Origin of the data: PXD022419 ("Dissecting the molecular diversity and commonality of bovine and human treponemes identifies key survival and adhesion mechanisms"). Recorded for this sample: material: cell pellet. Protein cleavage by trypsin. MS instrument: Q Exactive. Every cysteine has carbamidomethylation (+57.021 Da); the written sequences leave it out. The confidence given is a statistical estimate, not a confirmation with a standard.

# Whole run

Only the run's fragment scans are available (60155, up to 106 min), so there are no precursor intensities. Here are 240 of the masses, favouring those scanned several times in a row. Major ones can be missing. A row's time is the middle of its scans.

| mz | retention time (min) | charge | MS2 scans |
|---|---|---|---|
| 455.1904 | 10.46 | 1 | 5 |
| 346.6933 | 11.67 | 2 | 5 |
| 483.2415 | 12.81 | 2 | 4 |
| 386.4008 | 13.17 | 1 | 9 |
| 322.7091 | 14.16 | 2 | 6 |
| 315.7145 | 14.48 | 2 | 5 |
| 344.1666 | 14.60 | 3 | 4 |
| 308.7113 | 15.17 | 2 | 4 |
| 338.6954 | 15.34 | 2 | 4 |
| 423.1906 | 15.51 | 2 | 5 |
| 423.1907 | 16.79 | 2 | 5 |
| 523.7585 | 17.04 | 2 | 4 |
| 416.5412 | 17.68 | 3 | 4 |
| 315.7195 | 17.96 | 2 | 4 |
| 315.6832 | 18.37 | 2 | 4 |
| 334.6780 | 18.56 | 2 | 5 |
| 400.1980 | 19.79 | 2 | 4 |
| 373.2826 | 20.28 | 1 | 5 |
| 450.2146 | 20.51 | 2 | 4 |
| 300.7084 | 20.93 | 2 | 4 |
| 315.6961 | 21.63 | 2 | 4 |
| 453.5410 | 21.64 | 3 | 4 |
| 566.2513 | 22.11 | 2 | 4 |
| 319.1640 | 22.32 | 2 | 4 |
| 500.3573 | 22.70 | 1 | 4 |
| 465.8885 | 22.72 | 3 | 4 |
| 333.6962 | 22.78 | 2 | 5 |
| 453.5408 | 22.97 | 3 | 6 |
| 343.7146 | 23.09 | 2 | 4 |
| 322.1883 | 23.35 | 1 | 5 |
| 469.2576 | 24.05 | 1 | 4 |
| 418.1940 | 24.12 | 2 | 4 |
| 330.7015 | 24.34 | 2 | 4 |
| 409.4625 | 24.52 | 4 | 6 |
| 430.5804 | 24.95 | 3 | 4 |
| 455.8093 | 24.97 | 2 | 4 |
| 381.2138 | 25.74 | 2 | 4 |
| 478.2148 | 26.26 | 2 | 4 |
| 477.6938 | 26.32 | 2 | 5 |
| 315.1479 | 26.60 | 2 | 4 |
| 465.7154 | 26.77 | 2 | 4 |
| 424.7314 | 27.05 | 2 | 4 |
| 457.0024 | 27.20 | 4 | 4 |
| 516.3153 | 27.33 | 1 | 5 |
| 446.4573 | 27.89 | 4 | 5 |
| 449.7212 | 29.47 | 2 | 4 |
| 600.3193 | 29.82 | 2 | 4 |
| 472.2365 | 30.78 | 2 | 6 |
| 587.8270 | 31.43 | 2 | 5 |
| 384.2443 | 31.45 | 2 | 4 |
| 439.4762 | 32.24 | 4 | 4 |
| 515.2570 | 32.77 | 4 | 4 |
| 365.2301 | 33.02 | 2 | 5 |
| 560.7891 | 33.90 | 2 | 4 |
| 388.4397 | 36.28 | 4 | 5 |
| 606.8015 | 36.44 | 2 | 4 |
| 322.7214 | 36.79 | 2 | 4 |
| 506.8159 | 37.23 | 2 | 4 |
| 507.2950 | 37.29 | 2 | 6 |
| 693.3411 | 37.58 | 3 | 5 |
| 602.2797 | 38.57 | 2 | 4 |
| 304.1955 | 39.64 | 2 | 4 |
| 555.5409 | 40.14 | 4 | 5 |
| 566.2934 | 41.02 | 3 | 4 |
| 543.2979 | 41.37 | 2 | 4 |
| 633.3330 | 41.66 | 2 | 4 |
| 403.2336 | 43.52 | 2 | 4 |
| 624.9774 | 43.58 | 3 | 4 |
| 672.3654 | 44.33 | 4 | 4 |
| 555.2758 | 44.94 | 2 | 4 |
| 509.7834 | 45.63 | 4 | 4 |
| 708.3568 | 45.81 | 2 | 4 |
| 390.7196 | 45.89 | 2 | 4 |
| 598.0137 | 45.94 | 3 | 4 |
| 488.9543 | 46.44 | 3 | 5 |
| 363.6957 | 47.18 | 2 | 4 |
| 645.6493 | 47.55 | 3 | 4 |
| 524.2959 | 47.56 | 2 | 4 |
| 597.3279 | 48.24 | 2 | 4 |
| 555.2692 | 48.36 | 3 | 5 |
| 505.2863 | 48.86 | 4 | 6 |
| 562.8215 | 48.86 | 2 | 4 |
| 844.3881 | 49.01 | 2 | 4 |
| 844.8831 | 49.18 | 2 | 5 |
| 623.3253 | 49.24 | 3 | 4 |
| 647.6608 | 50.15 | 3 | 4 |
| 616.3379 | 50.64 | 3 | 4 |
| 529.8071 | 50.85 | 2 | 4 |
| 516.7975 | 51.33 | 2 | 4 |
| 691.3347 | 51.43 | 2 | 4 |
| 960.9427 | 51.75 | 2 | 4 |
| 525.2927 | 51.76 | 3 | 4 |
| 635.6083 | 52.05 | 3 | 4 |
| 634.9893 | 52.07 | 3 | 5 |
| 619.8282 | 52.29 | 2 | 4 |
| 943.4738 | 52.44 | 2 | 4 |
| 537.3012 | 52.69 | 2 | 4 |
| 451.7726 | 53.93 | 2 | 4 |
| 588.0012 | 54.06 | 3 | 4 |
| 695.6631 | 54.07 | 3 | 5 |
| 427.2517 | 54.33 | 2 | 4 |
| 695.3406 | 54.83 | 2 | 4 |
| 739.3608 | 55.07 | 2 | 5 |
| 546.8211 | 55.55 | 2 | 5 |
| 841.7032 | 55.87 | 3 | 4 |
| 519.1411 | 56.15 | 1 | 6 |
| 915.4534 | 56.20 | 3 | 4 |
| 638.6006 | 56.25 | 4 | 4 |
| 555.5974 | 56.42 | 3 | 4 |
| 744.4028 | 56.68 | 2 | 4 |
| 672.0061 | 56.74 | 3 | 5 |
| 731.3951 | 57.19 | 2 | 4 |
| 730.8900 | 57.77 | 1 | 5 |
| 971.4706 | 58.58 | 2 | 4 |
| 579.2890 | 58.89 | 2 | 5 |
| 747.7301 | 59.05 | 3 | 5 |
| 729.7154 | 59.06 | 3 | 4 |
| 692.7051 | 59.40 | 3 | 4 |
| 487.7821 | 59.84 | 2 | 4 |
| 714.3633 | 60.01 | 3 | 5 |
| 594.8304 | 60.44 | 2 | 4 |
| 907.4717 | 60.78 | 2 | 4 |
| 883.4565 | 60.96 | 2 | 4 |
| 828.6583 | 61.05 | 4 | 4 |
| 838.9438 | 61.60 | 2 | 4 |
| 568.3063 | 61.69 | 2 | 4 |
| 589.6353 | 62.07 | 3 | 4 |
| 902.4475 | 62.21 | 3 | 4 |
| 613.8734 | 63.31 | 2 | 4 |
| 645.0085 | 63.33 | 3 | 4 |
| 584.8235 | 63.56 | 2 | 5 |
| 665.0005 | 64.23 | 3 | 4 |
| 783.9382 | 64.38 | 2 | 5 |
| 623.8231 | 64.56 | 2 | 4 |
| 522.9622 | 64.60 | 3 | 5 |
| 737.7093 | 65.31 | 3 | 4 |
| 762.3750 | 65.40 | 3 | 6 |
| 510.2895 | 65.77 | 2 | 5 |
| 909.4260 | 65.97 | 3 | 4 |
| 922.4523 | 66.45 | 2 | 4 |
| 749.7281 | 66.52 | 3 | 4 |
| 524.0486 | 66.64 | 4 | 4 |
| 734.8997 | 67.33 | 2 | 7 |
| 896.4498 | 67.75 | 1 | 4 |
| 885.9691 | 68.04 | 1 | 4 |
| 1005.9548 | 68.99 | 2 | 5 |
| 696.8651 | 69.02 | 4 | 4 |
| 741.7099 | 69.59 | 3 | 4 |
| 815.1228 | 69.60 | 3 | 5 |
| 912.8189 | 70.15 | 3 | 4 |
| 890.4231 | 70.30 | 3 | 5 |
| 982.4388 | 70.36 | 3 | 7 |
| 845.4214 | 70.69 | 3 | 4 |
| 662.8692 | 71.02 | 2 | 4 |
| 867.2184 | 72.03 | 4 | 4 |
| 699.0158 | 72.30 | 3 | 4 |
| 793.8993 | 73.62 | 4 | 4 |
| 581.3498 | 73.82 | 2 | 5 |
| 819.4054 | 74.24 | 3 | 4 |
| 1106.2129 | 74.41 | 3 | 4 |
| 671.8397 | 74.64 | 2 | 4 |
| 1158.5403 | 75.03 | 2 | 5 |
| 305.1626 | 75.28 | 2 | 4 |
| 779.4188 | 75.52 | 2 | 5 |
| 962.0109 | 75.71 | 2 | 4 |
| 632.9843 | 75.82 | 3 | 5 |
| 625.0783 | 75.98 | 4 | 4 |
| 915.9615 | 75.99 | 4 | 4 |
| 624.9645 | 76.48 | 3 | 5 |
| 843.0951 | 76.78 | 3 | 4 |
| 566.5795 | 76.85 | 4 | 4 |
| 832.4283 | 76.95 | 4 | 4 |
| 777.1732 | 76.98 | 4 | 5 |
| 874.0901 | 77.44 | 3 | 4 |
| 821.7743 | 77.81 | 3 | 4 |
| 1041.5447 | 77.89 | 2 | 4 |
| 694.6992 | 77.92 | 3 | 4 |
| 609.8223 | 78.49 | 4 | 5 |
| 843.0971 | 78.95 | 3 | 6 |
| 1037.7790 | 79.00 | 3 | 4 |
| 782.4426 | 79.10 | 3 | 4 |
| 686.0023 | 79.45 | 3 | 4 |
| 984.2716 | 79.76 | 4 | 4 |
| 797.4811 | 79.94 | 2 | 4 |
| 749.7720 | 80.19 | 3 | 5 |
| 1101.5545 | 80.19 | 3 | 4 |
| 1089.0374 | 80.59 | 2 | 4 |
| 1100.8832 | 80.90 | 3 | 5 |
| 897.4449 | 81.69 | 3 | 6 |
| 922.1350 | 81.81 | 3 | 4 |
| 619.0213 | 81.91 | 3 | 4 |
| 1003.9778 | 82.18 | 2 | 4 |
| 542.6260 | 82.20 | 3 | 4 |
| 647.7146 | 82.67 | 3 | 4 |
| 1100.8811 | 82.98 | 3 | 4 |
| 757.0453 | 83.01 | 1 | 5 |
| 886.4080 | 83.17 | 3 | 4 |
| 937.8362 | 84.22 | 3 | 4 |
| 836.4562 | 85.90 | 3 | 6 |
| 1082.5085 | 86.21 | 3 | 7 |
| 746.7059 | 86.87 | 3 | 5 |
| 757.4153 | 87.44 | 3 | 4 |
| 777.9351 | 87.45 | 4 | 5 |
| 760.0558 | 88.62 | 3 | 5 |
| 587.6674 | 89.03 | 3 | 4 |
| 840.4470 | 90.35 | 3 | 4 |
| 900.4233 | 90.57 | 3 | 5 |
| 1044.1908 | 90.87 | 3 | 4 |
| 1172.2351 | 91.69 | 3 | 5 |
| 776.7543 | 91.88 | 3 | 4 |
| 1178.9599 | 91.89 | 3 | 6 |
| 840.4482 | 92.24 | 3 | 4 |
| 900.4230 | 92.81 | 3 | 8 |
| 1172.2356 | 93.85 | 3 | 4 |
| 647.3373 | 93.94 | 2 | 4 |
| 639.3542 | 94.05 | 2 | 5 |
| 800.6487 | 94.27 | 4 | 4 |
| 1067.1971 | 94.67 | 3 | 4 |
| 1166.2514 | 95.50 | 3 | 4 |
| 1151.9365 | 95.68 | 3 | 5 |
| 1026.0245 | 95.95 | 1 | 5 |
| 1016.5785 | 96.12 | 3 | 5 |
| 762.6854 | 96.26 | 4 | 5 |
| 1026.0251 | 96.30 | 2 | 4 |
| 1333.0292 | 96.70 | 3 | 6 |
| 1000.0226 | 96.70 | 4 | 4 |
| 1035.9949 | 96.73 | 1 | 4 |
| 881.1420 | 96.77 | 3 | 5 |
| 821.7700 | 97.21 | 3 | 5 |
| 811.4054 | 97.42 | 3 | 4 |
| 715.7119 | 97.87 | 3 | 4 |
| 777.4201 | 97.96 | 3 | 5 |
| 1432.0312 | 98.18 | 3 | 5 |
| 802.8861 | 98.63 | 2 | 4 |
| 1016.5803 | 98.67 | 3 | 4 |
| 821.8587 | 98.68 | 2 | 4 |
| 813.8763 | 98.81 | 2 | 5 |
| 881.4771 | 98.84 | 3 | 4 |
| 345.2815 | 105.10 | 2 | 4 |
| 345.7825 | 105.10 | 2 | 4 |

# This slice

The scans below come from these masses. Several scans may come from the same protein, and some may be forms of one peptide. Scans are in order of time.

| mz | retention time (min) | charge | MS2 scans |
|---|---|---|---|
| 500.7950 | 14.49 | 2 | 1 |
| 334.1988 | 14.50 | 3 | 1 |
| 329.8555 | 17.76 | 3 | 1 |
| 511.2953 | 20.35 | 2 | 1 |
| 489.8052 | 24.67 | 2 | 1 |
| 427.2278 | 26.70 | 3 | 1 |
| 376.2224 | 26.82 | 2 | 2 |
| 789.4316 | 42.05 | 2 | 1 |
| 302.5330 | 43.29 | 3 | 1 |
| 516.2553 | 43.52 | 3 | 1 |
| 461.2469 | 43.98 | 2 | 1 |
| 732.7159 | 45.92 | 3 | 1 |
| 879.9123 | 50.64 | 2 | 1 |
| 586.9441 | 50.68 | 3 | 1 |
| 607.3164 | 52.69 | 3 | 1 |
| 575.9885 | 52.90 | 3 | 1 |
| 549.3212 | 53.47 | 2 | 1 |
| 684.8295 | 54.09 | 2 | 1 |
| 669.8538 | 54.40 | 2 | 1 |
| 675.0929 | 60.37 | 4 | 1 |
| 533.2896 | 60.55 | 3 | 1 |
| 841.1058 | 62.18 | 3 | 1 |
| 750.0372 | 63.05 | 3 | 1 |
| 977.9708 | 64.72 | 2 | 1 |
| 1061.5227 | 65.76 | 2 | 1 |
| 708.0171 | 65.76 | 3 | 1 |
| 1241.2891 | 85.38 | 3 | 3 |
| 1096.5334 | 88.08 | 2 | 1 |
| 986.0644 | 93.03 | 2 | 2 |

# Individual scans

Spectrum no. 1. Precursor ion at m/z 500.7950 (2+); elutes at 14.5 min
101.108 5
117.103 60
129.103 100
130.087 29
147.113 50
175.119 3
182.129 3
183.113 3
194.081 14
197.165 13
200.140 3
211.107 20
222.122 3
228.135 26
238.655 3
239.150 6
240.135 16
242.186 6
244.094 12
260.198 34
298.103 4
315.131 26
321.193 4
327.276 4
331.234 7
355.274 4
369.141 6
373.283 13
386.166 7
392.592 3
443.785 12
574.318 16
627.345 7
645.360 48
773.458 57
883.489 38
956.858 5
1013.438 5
Peptide: VQKANEALK
How sure: confident
Annotation: 101.108 -> Imm-K, 129.103 -> y1-H2O+, 130.087 -> y1-NH3+, 147.113 -> y1+, 200.140 -> a2+, 211.107 -> b2-NH3+, 228.135 -> b2+, 242.186 -> y2-H2O+, 244.094 -> internal NE, 260.198 -> y2+, 315.131 -> internal ANE, 331.234 -> y3+, 386.166 -> internal ANEA, 574.318 -> y5+, 627.345 -> y6-H2O+, 645.360 -> y6+, 773.458 -> y7+, 883.489 -> y8-H2O+

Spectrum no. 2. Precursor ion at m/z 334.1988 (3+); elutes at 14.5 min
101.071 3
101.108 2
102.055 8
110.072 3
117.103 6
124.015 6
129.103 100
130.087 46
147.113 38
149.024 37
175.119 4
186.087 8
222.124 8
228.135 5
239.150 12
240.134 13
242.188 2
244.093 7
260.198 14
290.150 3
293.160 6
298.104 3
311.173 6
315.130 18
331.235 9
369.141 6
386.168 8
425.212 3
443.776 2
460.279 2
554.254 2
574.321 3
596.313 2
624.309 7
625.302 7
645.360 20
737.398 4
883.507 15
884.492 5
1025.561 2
Same neutral mass as scan 1, at another charge and at about the same time. The peaks in common include scan 1's b2+, y1+, y2+, y3+, y5+ and y6+.
Peptide: VQKANEALK
How sure: confident
Annotation: 101.071 -> Imm-Q, 101.108 -> Imm-K, 102.055 -> Imm-E, 129.103 -> y1-H2O+, 130.087 -> y1-NH3+, 147.113 -> y1+, 228.135 -> b2+, 242.188 -> y2-H2O+, 260.198 -> y2+, 315.130 -> internal ANE, 331.235 -> y3+, 386.168 -> internal ANEA, 460.279 -> y4+, 574.321 -> y5+, 645.360 -> y6+, 883.507 -> y8-H2O+, 884.492 -> y8-NH3+

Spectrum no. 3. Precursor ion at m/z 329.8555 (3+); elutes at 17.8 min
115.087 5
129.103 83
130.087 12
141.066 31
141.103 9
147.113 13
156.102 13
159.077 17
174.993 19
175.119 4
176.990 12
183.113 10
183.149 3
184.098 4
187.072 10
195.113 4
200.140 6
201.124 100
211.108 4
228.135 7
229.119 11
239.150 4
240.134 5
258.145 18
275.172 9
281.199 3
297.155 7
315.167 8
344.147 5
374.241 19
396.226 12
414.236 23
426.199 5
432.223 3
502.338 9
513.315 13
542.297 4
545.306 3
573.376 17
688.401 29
Peptide: ADIDAKVQK
How sure: confident
Annotation: 129.103 -> y1-H2O+, 130.087 -> y1-NH3+, 147.113 -> y1+, 159.077 -> a2+, 187.072 -> b2+, 258.145 -> y2-NH3+, 275.172 -> y2+, 315.167 -> internal DAK, 344.147 -> internal DID, 374.241 -> y3+, 414.236 -> internal DAKV, 502.338 -> y4+, 573.376 -> y5+, 688.401 -> y6+

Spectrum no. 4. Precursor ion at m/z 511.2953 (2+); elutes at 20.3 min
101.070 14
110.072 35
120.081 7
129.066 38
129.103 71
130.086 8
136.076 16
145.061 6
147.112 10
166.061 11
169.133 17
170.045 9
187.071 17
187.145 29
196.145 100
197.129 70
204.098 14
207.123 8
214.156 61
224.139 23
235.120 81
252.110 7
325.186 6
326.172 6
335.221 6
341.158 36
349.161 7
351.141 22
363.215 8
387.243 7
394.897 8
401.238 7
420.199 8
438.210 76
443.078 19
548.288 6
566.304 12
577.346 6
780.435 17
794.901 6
Peptide: QITIKPHNA
How sure: confident
Annotation: 101.070 -> a1+, 110.072 -> Imm-H, 187.071 -> y2-NH3+, 204.098 -> y2+, 214.156 -> a2+, 224.139 -> b2-H2O+, 325.186 -> b3-H2O+, 326.172 -> b3-NH3+, 341.158 -> y3+, 349.161 -> internal PHN, 363.215 -> internal KPH, 401.238 -> b7-NH3++, 420.199 -> y4-H2O+, 438.210 -> y4+, 566.304 -> y5+, 780.435 -> y7+

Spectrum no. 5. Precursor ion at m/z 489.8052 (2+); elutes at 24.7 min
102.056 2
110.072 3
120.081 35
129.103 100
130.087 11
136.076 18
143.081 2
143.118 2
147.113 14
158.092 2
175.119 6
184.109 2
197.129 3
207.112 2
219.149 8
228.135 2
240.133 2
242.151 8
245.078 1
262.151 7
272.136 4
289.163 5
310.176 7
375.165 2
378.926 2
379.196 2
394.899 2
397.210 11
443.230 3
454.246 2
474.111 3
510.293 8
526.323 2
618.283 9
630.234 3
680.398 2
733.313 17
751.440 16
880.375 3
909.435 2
Peptide: VKAAVISYK
How sure: confident
Annotation: 129.103 -> y1-H2O+, 130.087 -> y1-NH3+, 136.076 -> Imm-Y, 147.113 -> y1+, 242.151 -> internal AAV, 310.176 -> y2+, 379.196 -> y3-H2O+, 397.210 -> y3+, 510.293 -> y4+, 680.398 -> y6+, 751.440 -> y7+

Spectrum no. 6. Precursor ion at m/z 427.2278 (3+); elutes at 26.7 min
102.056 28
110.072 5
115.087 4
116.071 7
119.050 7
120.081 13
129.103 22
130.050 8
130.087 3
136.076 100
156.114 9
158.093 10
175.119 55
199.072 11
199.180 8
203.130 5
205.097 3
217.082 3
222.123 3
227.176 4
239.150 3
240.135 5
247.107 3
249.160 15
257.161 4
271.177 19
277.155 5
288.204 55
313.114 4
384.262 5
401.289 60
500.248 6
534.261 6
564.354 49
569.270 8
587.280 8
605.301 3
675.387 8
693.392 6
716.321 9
Peptide: KQEGGSEYIIR
How sure: confident
Annotation: 102.056 -> Imm-E, 136.076 -> Imm-Y, 158.093 -> y1-NH3+, 175.119 -> y1+, 199.072 -> internal SE-H2O, 199.180 -> internal II-CO, 217.082 -> internal SE, 227.176 -> internal II, 239.150 -> b2-H2O+, 240.135 -> b2-NH3+, 249.160 -> internal YI-CO, 257.161 -> b2+, 271.177 -> y2-NH3+, 277.155 -> internal YI, 288.204 -> y2+, 384.262 -> y3-NH3+, 401.289 -> y3+, 500.248 -> b5+, 564.354 -> y4+, 569.270 -> b6-H2O+, 587.280 -> b6+, 675.387 -> y5-H2O+, 693.392 -> y5+, 716.321 -> b7+

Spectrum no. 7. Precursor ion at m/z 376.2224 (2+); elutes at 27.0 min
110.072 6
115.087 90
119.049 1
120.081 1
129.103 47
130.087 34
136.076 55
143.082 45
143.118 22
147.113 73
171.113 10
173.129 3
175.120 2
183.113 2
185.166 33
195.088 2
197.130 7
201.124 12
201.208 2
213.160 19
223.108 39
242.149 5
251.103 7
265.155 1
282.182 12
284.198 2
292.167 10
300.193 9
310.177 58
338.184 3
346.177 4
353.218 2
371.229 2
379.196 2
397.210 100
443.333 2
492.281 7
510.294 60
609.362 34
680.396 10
Compared with scan 5, this peptide measures about 227.17 Da lighter. Shared peaks include scan 5's y1+, y2+, y3+, y4+ and y6+.
Peptide: AAVISYK
How sure: confident
Annotation: 115.087 -> a2+, 129.103 -> y1-H2O+, 130.087 -> y1-NH3+, 136.076 -> Imm-Y, 143.082 -> b2+, 143.118 -> internal AV-CO, 147.113 -> y1+, 171.113 -> internal AV, 173.129 -> internal IS-CO, 183.113 -> internal IS-H2O, 185.166 -> internal VI-CO, 201.124 -> internal IS, 213.160 -> internal VI, 223.108 -> internal SY-CO, 242.149 -> b3+, 251.103 -> internal SY, 282.182 -> internal VIS-H2O, 284.198 -> internal AVI, 292.167 -> y2-H2O+, 300.193 -> internal VIS, 310.177 -> y2+, 371.229 -> internal AVIS, 379.196 -> y3-H2O+, 397.210 -> y3+, 492.281 -> y4-H2O+, 510.294 -> y4+, 609.362 -> y5+, 680.396 -> y6+

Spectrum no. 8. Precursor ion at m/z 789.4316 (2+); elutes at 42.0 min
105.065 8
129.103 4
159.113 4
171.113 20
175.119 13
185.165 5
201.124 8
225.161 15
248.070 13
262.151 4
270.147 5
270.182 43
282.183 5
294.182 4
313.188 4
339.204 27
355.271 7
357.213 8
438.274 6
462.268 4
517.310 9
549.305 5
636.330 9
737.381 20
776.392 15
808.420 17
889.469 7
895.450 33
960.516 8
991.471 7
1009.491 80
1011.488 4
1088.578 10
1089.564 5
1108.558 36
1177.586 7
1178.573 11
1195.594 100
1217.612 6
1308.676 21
Peptide: IGVISVNSATSSTVSR
How sure: confident
Annotation: 171.113 -> b2+, 175.119 -> y1+, 201.124 -> internal IS, 262.151 -> y2+, 270.182 -> b3+, 357.213 -> internal GVIS, 462.268 -> y4+, 549.305 -> y5+, 636.330 -> y6+, 737.381 -> y7+, 808.420 -> y8+, 895.450 -> y9+, 1009.491 -> y10+, 1108.558 -> y11+, 1177.586 -> y12-H2O+, 1178.573 -> y12-NH3+, 1195.594 -> y12+, 1308.676 -> y13+
Likely interfering peptide: SCIEGAALGSDTQLR [z=2] - 248.070 -> b2+, 517.310 -> y4+, 776.392 -> y7+, 889.469 -> y8+, 960.516 -> y9+, 1088.578 -> y11+, 1217.612 -> y12+

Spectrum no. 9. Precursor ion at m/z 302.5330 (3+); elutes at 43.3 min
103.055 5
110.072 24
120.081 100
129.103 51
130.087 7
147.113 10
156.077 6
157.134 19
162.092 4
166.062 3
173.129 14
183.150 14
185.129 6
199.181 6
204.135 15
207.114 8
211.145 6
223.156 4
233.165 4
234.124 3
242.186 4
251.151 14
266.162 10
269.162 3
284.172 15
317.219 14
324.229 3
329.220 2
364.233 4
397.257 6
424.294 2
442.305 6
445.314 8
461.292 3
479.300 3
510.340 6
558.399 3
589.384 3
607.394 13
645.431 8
Peptide: LFSLKIGK
How sure: confident
Annotation: 120.081 -> Imm-F, 129.103 -> y1-H2O+, 130.087 -> y1-NH3+, 147.113 -> y1+, 204.135 -> y2+, 233.165 -> a2+, 317.219 -> y3+, 329.220 -> internal SLK, 442.305 -> internal SLKI, 445.314 -> y4+, 558.399 -> y5+, 645.431 -> y6+

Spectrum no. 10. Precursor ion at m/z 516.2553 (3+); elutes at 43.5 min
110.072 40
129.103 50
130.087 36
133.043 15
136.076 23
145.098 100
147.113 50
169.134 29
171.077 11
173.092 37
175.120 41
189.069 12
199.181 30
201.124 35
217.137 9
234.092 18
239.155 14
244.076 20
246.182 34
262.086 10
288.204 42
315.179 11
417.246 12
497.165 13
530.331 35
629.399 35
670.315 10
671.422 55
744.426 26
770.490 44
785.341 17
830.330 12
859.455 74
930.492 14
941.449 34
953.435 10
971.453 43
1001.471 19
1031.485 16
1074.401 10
Peptide: no confident match
Part of the spectrum fits: TADDVLEIR [z=2] - 173.092 -> b2+, 175.120 -> y1+, 288.204 -> y2+, 417.246 -> y3+, 530.331 -> y4+, 629.399 -> y5+, 744.426 -> y6+, 859.455 -> y7+, 930.492 -> y8+

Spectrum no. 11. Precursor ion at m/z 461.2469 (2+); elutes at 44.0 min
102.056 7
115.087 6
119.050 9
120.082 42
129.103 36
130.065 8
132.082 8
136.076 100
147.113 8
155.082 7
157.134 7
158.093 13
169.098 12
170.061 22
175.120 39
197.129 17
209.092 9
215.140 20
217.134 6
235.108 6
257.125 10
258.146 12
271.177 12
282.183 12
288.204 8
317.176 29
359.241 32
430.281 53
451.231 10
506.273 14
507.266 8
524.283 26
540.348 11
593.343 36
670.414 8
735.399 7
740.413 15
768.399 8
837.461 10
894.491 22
Peptide: WAEFIQK
How sure: fairly confident
Annotation: 102.056 -> Imm-E, 120.082 -> Imm-F, 129.103 -> y1-H2O+, 147.113 -> y1+, 258.146 -> y2-NH3+, 735.399 -> y6+
Likely interfering peptide: EINKGPFYAALR [z=3] - 175.120 -> y1+, 288.204 -> y2+, 359.241 -> y3+, 430.281 -> y4+, 593.343 -> y5+, 740.413 -> y6+, 837.461 -> y7+

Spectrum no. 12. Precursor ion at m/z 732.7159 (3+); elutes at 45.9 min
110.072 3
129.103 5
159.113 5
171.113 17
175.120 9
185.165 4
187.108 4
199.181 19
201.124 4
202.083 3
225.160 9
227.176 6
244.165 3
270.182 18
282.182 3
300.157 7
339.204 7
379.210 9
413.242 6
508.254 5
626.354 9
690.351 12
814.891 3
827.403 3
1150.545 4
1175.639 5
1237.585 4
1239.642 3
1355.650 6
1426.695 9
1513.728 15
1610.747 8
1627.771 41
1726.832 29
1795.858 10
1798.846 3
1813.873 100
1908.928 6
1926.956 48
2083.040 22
Against scan 8, the neutral mass is about 618.28 Da heavier. The peaks in common include that scan's b2+, b3+ and y1+. Shifted by that mass: that scan's y7+ to 1355.650 (y12+ here), y8+ to 1426.695 (y13+ here), y9+ to 1513.728 (y14+ here), y10+ to 1627.771 (y15+ here), y11+ to 1726.832 (y16+ here).
Peptide: IGVISVNSATSSTVSREEGFR
How sure: confident
Annotation: 159.113 -> internal SV-CO, 171.113 -> b2+, 175.120 -> y1+, 187.108 -> internal SV, 201.124 -> internal IS, 202.083 -> internal NS, 270.182 -> b3+, 379.210 -> y3+, 508.254 -> y4+, 1150.545 -> y10-NH3+, 1237.585 -> y11-NH3+, 1355.650 -> y12+, 1426.695 -> y13+, 1513.728 -> y14+, 1610.747 -> y15-NH3+, 1627.771 -> y15+, 1726.832 -> y16+, 1795.858 -> y17-H2O+, 1813.873 -> y17+, 1926.956 -> y18+, 2083.040 -> y20+

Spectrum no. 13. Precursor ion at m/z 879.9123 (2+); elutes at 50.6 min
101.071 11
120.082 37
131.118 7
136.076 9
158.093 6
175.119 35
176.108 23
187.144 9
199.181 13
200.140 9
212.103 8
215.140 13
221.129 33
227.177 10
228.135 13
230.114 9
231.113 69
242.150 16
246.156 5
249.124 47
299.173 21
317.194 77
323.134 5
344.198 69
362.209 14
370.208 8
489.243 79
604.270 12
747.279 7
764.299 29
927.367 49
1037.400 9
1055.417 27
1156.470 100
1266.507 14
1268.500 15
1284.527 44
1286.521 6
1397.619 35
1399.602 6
Peptide: FTILQTQYCDGDAAR
How sure: confident
Annotation: 101.071 -> Imm-Q, 120.082 -> Imm-F, 136.076 -> Imm-Y, 158.093 -> y1-NH3+, 175.119 -> y1+, 187.144 -> internal TI-CO, 199.181 -> internal IL-CO, 212.103 -> internal QT-H2O, 215.140 -> internal TI, 221.129 -> a2+, 227.177 -> internal IL, 230.114 -> internal QT, 231.113 -> b2-H2O+, 242.150 -> internal LQ, 246.156 -> y2+, 249.124 -> b2+, 317.194 -> y3+, 344.198 -> b3-H2O+, 362.209 -> b3+, 489.243 -> y5+, 604.270 -> y6+, 747.279 -> y7-NH3+, 764.299 -> y7+, 927.367 -> y8+, 1055.417 -> y9+, 1156.470 -> y10+, 1284.527 -> y11+, 1397.619 -> y12+

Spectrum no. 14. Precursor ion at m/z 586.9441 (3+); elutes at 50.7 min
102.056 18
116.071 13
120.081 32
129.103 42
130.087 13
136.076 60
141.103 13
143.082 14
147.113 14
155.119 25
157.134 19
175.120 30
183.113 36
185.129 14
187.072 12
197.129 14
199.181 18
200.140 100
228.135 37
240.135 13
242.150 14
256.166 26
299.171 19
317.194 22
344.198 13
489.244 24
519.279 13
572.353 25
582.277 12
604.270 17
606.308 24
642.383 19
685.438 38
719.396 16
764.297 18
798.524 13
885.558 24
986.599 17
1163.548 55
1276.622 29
Same neutral mass as scan 13, in a different charge state and at about the same time. Shared peaks include that scan's y1+, y3+, y5+, y6+ and y7+.
Peptide: FTILQTQYCDGDAAR
How sure: fairly confident
Annotation: 120.081 -> Imm-F, 136.076 -> Imm-Y, 175.120 -> y1+, 317.194 -> y3+, 344.198 -> b3-H2O+, 489.244 -> y5+, 604.270 -> y6+, 764.297 -> y7+
Likely interfering peptide: NLAAIIGEEELSKEDK [z=3] - 147.113 -> y1+, 228.135 -> b2+, 299.171 -> b3+, 519.279 -> y4+, 606.308 -> y5+, 719.396 -> y6+, 1163.548 -> y10+, 1276.622 -> y11+

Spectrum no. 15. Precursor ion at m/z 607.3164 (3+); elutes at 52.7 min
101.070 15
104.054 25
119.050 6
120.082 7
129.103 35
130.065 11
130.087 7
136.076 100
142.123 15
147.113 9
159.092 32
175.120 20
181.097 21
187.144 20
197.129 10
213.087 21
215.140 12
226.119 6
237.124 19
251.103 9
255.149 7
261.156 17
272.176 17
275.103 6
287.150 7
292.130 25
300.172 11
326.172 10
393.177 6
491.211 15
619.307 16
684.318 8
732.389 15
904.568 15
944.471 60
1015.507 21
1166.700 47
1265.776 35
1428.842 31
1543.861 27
Peptide: ITYQWLAPDIKDDNK
How sure: confident
Annotation: 101.070 -> Imm-Q, 129.103 -> y1-H2O+, 130.087 -> y1-NH3+, 136.076 -> Imm-Y, 147.113 -> y1+, 159.092 -> Imm-W, 187.144 -> a2+, 197.129 -> b2-H2O+, 213.087 -> internal PD, 215.140 -> b2+, 261.156 -> y2+, 272.176 -> internal WL-CO, 292.130 -> internal YQ, 300.172 -> internal WL, 326.172 -> internal PDI, 393.177 -> internal TYQ, 491.211 -> y4+, 619.307 -> y5+, 684.318 -> internal PDIKDD, 732.389 -> y6+, 944.471 -> y8+, 1015.507 -> y9+
Likely interfering peptide: SGMDYVSASPLRVPIAR [z=3] - 175.120 -> y1+, 1166.700 -> y11+, 1265.776 -> y12+, 1428.842 -> y13+, 1543.861 -> y14+

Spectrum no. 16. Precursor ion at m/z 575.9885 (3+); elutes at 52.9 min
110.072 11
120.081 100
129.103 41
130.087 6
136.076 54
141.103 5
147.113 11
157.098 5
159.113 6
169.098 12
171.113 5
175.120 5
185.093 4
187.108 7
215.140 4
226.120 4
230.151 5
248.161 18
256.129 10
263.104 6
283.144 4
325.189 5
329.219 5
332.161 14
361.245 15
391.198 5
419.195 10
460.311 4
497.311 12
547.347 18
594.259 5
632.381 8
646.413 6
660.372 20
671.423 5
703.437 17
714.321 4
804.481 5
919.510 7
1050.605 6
Peptide: KISPAYFDTGVSVLTK
How sure: confident
Annotation: 120.081 -> Imm-F, 129.103 -> y1-H2O+, 130.087 -> y1-NH3+, 136.076 -> Imm-Y, 141.103 -> internal PA-CO, 147.113 -> y1+, 157.098 -> internal GV, 159.113 -> internal VS-CO, 169.098 -> internal PA, 185.093 -> internal SP, 187.108 -> internal VS, 215.140 -> internal LT, 230.151 -> y2-H2O+, 248.161 -> y2+, 256.129 -> internal SPA, 263.104 -> internal FD, 329.219 -> b3+, 332.161 -> internal PAY, 361.245 -> y3+, 419.195 -> internal SPAY, 460.311 -> y4+, 497.311 -> b5+, 547.347 -> y5+, 594.259 -> internal PAYFD, 632.381 -> a6+, 646.413 -> y6+, 660.372 -> b6+, 703.437 -> y7+, 804.481 -> y8+, 919.510 -> y9+

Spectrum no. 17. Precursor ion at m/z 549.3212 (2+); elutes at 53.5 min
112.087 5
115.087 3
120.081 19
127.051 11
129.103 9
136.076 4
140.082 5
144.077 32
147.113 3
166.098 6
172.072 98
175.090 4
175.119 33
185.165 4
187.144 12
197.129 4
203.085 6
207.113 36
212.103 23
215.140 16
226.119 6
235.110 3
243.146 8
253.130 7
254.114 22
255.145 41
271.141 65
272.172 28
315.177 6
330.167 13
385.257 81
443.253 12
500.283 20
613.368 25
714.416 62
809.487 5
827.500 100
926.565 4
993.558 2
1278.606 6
Peptide: NGVLTIDIPR
How sure: confident
Annotation: 112.087 -> Imm-R-NH3, 144.077 -> a2+, 172.072 -> b2+, 175.119 -> y1+, 187.144 -> internal LT-CO, 197.129 -> internal LT-H2O, 215.140 -> internal LT, 243.146 -> a3+, 253.130 -> b3-H2O+, 254.114 -> b3-NH3+, 255.145 -> y2-NH3+, 271.141 -> b3+, 272.172 -> y2+, 330.167 -> internal TID, 385.257 -> y3+, 443.253 -> internal LTID, 500.283 -> y4+, 613.368 -> y5+, 714.416 -> y6+, 809.487 -> y7-H2O+, 827.500 -> y7+, 926.565 -> y8+

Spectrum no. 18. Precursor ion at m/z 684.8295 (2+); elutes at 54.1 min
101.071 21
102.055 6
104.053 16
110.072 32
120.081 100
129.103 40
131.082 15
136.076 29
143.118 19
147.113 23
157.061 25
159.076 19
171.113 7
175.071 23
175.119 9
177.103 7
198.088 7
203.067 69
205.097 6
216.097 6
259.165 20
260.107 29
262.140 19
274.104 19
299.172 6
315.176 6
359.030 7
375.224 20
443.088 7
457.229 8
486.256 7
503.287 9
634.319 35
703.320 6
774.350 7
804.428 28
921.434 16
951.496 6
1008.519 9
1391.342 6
Peptide: SDASGFGIMQIDK
How sure: confident
Annotation: 101.071 -> Imm-Q, 104.053 -> Imm-M, 120.081 -> Imm-F, 129.103 -> y1-H2O+, 131.082 -> internal AS-CO, 143.118 -> internal GI-CO, 147.113 -> y1+, 159.076 -> internal AS, 171.113 -> internal GI, 175.071 -> a2+, 177.103 -> internal GF-CO, 198.088 -> internal ASG-H2O, 203.067 -> b2+, 205.097 -> internal GF, 216.097 -> internal ASG, 260.107 -> internal MQ, 262.140 -> y2+, 274.104 -> b3+, 375.224 -> y3+, 486.256 -> y4-NH3+, 503.287 -> y4+, 634.319 -> y5+, 804.428 -> y7+, 951.496 -> y8+, 1008.519 -> y9+

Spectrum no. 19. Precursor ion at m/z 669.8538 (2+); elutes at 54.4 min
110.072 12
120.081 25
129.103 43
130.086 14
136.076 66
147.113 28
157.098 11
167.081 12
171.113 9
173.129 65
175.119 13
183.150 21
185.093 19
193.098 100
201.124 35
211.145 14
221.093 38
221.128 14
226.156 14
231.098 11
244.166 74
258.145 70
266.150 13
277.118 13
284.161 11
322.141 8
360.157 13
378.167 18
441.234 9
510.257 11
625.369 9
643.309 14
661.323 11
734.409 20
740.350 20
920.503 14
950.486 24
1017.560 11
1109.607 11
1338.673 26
Peptide: GYTPSVFETLPK
How sure: confident
Annotation: 120.081 -> Imm-F, 129.103 -> y1-H2O+, 130.086 -> y1-NH3+, 136.076 -> Imm-Y, 147.113 -> y1+, 157.098 -> internal PS-CO, 167.081 -> internal PS-H2O, 183.150 -> internal LP-CO, 185.093 -> internal PS, 193.098 -> a2+, 211.145 -> internal LP, 221.093 -> b2+, 226.156 -> y2-H2O+, 231.098 -> internal ET, 244.166 -> y2+, 266.150 -> internal PSV-H2O, 277.118 -> internal FE, 284.161 -> internal PSV, 322.141 -> b3+, 360.157 -> internal FET-H2O, 378.167 -> internal FET, 441.234 -> internal ETLP, 661.323 -> internal PSVFET, 734.409 -> y6+, 920.503 -> y8+, 1017.560 -> y9+
Likely interfering peptide: SLGMPITEFSEK [z=2] - 201.124 -> b2+, 258.145 -> b3+, 510.257 -> y4+, 740.350 -> y6+, 950.486 -> y8+

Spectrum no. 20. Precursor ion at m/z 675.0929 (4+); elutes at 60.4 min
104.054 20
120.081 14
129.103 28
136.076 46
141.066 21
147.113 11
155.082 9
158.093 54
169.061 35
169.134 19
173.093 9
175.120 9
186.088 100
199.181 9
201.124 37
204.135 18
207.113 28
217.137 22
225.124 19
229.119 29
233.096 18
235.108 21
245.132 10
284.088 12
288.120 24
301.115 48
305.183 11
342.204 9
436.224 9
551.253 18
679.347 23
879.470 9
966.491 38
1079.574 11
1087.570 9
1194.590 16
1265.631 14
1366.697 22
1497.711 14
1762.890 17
Peptide: AYVMEIDLPGYTEKDVDLNLKDR
How sure: tentative
Annotation: 104.054 -> Imm-M, 136.076 -> Imm-Y, 158.093 -> y1-NH3+, 175.120 -> y1+, 207.113 -> a2+, 235.108 -> b2+, 342.204 -> internal IDL, 1087.570 -> y9+, 1762.890 -> y15+
Likely interfering peptide: NADIIMTADLSSIKDMTGK [z=3] - 147.113 -> y1+, 186.088 -> b2+, 204.135 -> y2+, 301.115 -> b3+, 305.183 -> y3+, 436.224 -> y4+, 551.253 -> y5+, 679.347 -> y6+, 966.491 -> y9+, 1079.574 -> y10+, 1366.697 -> y13+

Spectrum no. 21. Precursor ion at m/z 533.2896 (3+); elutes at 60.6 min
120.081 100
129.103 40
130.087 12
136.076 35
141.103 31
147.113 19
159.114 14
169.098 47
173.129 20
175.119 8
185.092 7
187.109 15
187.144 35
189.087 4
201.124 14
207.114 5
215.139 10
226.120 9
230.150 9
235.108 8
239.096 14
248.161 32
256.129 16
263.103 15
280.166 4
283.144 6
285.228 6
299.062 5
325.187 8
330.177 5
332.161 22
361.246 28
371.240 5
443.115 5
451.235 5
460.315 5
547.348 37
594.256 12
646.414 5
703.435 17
Against scan 16, the neutral mass is about 128.10 Da lighter. The peaks in common include scan 16's y1+, y2+, y3+, y4+, y5+, y6+ and y7+. Shifted by that mass: that scan's b3+ to 201.124 (b2+ here).
Peptide: ISPAYFDTGVSVLTK
How sure: confident
Annotation: 120.081 -> Imm-F, 129.103 -> y1-H2O+, 130.087 -> y1-NH3+, 136.076 -> Imm-Y, 141.103 -> internal PA-CO, 147.113 -> y1+, 159.114 -> internal VS-CO, 169.098 -> internal PA, 173.129 -> a2+, 185.092 -> internal SP, 187.109 -> internal VS, 187.144 -> internal LT-CO, 201.124 -> b2+, 207.114 -> internal AY-CO, 215.139 -> internal LT, 230.150 -> y2-H2O+, 235.108 -> internal AY, 248.161 -> y2+, 256.129 -> internal SPA, 263.103 -> internal FD, 280.166 -> b3-H2O+, 332.161 -> internal PAY, 361.246 -> y3+, 460.315 -> y4+, 547.348 -> y5+, 594.256 -> internal PAYFD, 646.414 -> y6+, 703.435 -> y7+

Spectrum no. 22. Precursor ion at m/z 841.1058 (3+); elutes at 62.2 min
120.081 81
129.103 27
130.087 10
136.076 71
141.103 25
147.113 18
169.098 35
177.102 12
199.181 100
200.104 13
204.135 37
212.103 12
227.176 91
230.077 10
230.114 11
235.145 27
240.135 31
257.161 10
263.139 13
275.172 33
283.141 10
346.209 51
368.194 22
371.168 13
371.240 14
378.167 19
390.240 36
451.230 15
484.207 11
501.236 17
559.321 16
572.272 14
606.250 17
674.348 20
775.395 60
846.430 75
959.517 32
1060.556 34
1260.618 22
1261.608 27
Peptide: IIYVDSAANFPAAQTLATDNVAAGK
How sure: confident
Annotation: 120.081 -> Imm-F, 129.103 -> y1-H2O+, 130.087 -> y1-NH3+, 136.076 -> Imm-Y, 141.103 -> internal PA-CO, 147.113 -> y1+, 169.098 -> internal PA, 199.181 -> a2+, 200.104 -> internal AQ, 204.135 -> y2+, 212.103 -> internal QT-H2O, 227.176 -> b2+, 230.077 -> internal DN, 230.114 -> internal QT, 235.145 -> internal YV-CO, 240.135 -> internal PAA, 257.161 -> y3-H2O+, 263.139 -> internal YV, 275.172 -> y3+, 346.209 -> y4+, 368.194 -> internal PAAQ, 378.167 -> internal YVD, 390.240 -> b3+, 559.321 -> y6+, 674.348 -> y7+, 775.395 -> y8+, 846.430 -> y9+, 959.517 -> y10+, 1060.556 -> y11+

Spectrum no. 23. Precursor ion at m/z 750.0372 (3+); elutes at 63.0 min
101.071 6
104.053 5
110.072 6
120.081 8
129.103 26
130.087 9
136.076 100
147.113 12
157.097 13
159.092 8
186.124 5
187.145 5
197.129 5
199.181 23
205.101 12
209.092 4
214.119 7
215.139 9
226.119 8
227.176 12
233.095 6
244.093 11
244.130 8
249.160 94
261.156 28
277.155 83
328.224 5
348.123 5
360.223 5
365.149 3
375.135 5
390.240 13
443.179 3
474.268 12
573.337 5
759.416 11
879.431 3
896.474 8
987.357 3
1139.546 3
Peptide: IYLITMDQMDQHWVNVNK
How sure: confident
Annotation: 101.071 -> Imm-Q, 104.053 -> Imm-M, 110.072 -> Imm-H, 129.103 -> y1-H2O+, 130.087 -> y1-NH3+, 136.076 -> Imm-Y, 147.113 -> y1+, 159.092 -> Imm-W, 186.124 -> internal VN-CO, 187.145 -> internal IT-CO, 197.129 -> internal IT-H2O, 199.181 -> internal LI-CO, 205.101 -> internal TM-CO, 214.119 -> internal VN, 215.139 -> internal IT, 227.176 -> internal LI, 233.095 -> internal TM, 244.093 -> internal DQ, 244.130 -> y2-NH3+, 249.160 -> a2+, 261.156 -> y2+, 277.155 -> b2+, 328.224 -> internal LIT, 348.123 -> internal TMD, 360.223 -> y3+, 375.135 -> internal MDQ, 390.240 -> b3+, 474.268 -> y4+, 573.337 -> y5+, 759.416 -> y6+, 896.474 -> y7+

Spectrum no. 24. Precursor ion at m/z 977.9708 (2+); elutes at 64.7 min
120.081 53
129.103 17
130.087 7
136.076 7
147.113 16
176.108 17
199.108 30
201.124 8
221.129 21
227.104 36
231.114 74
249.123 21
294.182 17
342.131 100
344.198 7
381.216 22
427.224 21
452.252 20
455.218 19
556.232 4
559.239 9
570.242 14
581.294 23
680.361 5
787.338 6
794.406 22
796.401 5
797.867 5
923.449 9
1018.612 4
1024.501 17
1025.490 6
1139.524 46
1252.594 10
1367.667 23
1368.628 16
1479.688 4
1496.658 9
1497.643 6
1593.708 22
Peptide: FTLPEDIDTENVEASFK
How sure: confident
Annotation: 120.081 -> Imm-F, 129.103 -> y1-H2O+, 130.087 -> y1-NH3+, 147.113 -> y1+, 199.108 -> internal PE-CO, 221.129 -> a2+, 227.104 -> internal PE, 231.114 -> b2-H2O+, 249.123 -> b2+, 294.182 -> y2+, 342.131 -> internal PED, 344.198 -> b3-H2O+, 381.216 -> y3+, 452.252 -> y4+, 570.242 -> internal PEDID, 581.294 -> y5+, 680.361 -> y6+, 794.406 -> y7+, 923.449 -> y8+, 1024.501 -> y9+, 1139.524 -> y10+, 1252.594 -> y11+, 1496.658 -> y13+, 1593.708 -> y14+

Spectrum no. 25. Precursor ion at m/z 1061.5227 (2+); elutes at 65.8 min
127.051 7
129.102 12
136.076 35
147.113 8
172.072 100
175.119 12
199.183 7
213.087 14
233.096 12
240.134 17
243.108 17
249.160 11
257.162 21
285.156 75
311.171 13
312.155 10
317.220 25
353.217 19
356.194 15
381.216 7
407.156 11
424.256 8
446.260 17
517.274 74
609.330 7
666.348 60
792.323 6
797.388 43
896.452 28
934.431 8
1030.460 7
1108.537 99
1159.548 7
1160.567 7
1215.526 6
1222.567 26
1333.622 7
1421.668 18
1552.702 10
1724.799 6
Peptide: GNLLATMAQNPDVMGYEGIK
How sure: confident
Annotation: 129.102 -> y1-H2O+, 136.076 -> Imm-Y, 147.113 -> y1+, 172.072 -> b2+, 213.087 -> internal PD, 233.096 -> internal TM, 243.108 -> internal QN, 257.162 -> a3+, 285.156 -> b3+, 312.155 -> internal PDV, 317.220 -> y3+, 381.216 -> b4-NH3+, 407.156 -> internal GYEG, 446.260 -> y4+, 609.330 -> y5+, 666.348 -> y6+, 797.388 -> y7+, 896.452 -> y8+, 1108.537 -> y10+, 1222.567 -> y11+, 1333.622 -> y12-NH3+, 1421.668 -> y13+, 1552.702 -> y14+, 1724.799 -> y16+

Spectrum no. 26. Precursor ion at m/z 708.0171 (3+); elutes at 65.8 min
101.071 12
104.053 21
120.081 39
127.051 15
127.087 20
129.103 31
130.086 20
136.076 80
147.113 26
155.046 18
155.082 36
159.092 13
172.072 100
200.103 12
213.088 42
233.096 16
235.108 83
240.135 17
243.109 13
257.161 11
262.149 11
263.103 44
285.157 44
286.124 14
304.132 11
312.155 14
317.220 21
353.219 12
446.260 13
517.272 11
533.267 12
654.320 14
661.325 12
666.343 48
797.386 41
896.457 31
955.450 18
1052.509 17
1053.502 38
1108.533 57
The same neutral mass as scan 25, at another charge and at about the same time. The peaks in common include scan 25's b3+, y1+, y3+, y4+, y6+, y7+, y8+ and y10+.
Peptide: GNLLATMAQNPDVMGYEGIK
How sure: fairly confident
Annotation: 101.071 -> Imm-Q, 104.053 -> Imm-M, 129.103 -> y1-H2O+, 130.086 -> y1-NH3+, 136.076 -> Imm-Y, 147.113 -> y1+, 155.046 -> b2-NH3+, 172.072 -> b2+, 200.103 -> internal AQ, 213.088 -> internal PD, 233.096 -> internal TM, 243.109 -> internal QN, 257.161 -> a3+, 285.157 -> b3+, 286.124 -> internal ATM-H2O, 304.132 -> internal ATM, 312.155 -> internal PDV, 317.220 -> y3+, 446.260 -> y4+, 666.343 -> y6+, 797.386 -> y7+, 896.457 -> y8+, 1108.533 -> y10+

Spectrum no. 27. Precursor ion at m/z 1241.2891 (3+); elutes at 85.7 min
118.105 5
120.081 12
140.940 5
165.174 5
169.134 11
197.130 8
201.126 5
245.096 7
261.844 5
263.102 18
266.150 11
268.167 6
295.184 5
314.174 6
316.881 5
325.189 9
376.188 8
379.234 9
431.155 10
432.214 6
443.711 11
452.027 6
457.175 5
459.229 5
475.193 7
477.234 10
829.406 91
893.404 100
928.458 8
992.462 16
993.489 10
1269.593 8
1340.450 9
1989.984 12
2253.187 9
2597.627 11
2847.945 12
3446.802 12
Peptide: unknown

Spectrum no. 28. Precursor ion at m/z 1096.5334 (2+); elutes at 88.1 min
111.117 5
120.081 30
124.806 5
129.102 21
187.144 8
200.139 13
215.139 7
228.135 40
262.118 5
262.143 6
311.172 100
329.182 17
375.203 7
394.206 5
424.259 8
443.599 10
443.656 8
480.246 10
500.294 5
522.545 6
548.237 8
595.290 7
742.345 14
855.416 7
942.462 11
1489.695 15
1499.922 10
Peptide: NLTLFNPSFTDSLFDAFDK
How sure: fairly confident
Annotation: 120.081 -> Imm-F, 129.102 -> y1-H2O+, 187.144 -> internal LT-CO, 200.139 -> a2+, 215.139 -> internal LT, 228.135 -> b2+, 262.118 -> internal FN, 262.143 -> y2+, 311.172 -> b3-H2O+, 329.182 -> b3+, 375.203 -> internal LFN, 424.259 -> b4-H2O+, 480.246 -> y4+, 548.237 -> internal PSFTD, 742.345 -> y6+, 855.416 -> y7+, 942.462 -> y8+, 1489.695 -> y13+

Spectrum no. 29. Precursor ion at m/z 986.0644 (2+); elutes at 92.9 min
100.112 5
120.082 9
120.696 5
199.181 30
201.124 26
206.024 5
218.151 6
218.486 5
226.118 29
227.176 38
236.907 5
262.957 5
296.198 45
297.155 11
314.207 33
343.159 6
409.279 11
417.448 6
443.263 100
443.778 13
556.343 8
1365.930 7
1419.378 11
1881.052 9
Peptide: LLSLINDFADLLSLPQAK
How sure: fairly confident
Annotation: 120.082 -> Imm-F, 199.181 -> a2+, 201.124 -> y2-NH3+, 218.151 -> y2+, 226.118 -> internal PQ, 227.176 -> b2+, 296.198 -> b3-H2O+, 297.155 -> internal PQA, 314.207 -> b3+, 409.279 -> b4-H2O+, 443.263 -> y4+, 556.343 -> y5+

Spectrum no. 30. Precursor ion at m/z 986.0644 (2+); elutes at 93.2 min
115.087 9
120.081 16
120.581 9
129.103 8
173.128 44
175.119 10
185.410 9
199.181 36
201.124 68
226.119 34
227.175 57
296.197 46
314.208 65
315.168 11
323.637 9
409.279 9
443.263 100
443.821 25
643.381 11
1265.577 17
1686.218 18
The same precursor as scan 29 and at about the same time. Recurring here: scan 29's b2+, b3+ and y4+.
Peptide: LLSLINDFADLLSLPQAK
How sure: tentative
Annotation: 120.081 -> Imm-F, 129.103 -> y1-H2O+, 199.181 -> a2+, 201.124 -> y2-NH3+, 226.119 -> internal PQ, 227.175 -> b2+, 296.197 -> b3-H2O+, 314.208 -> b3+, 409.279 -> b4-H2O+, 443.263 -> y4+, 643.381 -> y6+

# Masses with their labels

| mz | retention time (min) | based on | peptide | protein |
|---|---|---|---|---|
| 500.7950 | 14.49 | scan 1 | VQKANEALK | Lipoprotein (A0A0B7H2G2) |
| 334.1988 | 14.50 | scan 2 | VQKANEALK | Lipoprotein (A0A0B7H2G2) |
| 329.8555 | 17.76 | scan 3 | ADIDAKVQK | Lipoprotein (A0A0B7H2G2) |
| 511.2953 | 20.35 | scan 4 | QITIKPHNA | Hsp20/alpha crystallin family protein (A0A0B7GWC2) |
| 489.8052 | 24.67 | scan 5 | VKAAVISYK | Lipoprotein (A0A0B7H2G2) |
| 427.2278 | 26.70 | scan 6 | KQEGGSEYIIR | Hsp20/alpha crystallin family protein (A0A0B7GWC2) |
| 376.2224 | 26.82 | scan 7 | AAVISYK | Lipoprotein (A0A0B7H2G2) |
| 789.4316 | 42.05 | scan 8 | IGVISVNSATSSTVSR | Substrate-binding domain-containing protein (A0A0B7GZW5) |
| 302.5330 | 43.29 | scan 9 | LFSLKIGK | Lipoprotein (A0A0B7H2G2) |
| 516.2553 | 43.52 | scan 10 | unknown | - |
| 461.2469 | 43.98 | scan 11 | WAEFIQK | Bacteriohemerythrin (A0A0B7GXH7) |
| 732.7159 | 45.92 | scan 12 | IGVISVNSATSSTVSREEGFR | Substrate-binding domain-containing protein (A0A0B7GZW5) |
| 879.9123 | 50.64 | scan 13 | FTILQTQYCDGDAAR | Substrate-binding domain-containing protein (A0A0B7GZW5) |
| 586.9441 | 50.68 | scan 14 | FTILQTQYCDGDAAR | Substrate-binding domain-containing protein (A0A0B7GZW5) |
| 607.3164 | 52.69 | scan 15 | ITYQWLAPDIKDDNK | Substrate-binding domain-containing protein (A0A0B7GZW5) |
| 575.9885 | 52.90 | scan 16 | KISPAYFDTGVSVLTK | Substrate-binding domain-containing protein (A0A0B7GZW5) |
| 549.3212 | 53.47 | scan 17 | NGVLTIDIPR | Hsp20/alpha crystallin family protein (A0A0B7GWC2) |
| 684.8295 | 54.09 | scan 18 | SDASGFGIMQIDK | Glucose-1-phosphate adenylyltransferase (A0AAE6IW74) |
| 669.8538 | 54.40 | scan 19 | GYTPSVFETLPK | fliI |
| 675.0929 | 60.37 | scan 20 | AYVMEIDLPGYTEKDVDLNLKDR (uncertain) | Hsp20/alpha crystallin family protein (A0A0B7GWC2), if the peptide is right |
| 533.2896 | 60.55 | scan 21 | ISPAYFDTGVSVLTK | Substrate-binding domain-containing protein (A0A0B7GZW5) |
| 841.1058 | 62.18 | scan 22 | IIYVDSAANFPAAQTLATDNVAAGK | Substrate-binding domain-containing protein (A0A0B7GZW5) |
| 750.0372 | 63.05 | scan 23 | IYLITMDQMDQHWVNVNK | Substrate-binding domain-containing protein (A0A0B7GZW5) |
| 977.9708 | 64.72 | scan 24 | FTLPEDIDTENVEASFK | Hsp20/alpha crystallin family protein (A0A0B7GWC2) |
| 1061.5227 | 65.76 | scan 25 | GNLLATMAQNPDVMGYEGIK | Substrate-binding domain-containing protein (A0A0B7GZW5) |
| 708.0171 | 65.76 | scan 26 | GNLLATMAQNPDVMGYEGIK | Substrate-binding domain-containing protein (A0A0B7GZW5) |
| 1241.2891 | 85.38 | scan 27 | unknown | - |
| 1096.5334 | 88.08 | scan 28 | NLTLFNPSFTDSLFDAFDK | Hsp20/alpha crystallin family protein (A0A0B7GWC2) |
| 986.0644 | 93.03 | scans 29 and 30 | LLSLINDFADLLSLPQAK | Bacteriohemerythrin (A0A0B7GXH7) |

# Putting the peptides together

- Scans 1, 2, 3, 5, 7 and 9: 5 peptides of Lipoprotein (TPHV1_70014, A0A0B7H2G2, Treponema phagedenis). These scans cover residues 72-86, 96-104 and 134-141 of its 141 residues.
- Scans 4, 6, 17, 24 and 28: 5 peptides of Hsp20/alpha crystallin family protein (FUT82_15025, A0A0B7GWC2, Treponema phagedenis). These scans cover residues 3-21, 86-96, 107-133 and 141-149 of its 149 residues. Scan 20 may belong here too.
- Scans 8, 12, 13, 14, 15, 16, 21, 22, 23, 25 and 26: 9 peptides of Substrate-binding domain-containing protein (FUT82_05760, A0A0B7GZW5, Treponema phagedenis). These scans cover residues 29-46, 58-72, 112-136, 156-176, 184-198, 254-273 and 283-298 of its 301 residues.
- Scans 11 and 29: 2 peptides of Bacteriohemerythrin (FUT82_15300, A0A0B7GXH7, Treponema phagedenis). These scans cover residues 27-44 and 130-136 of its 143 residues. Scan 30 may belong here too.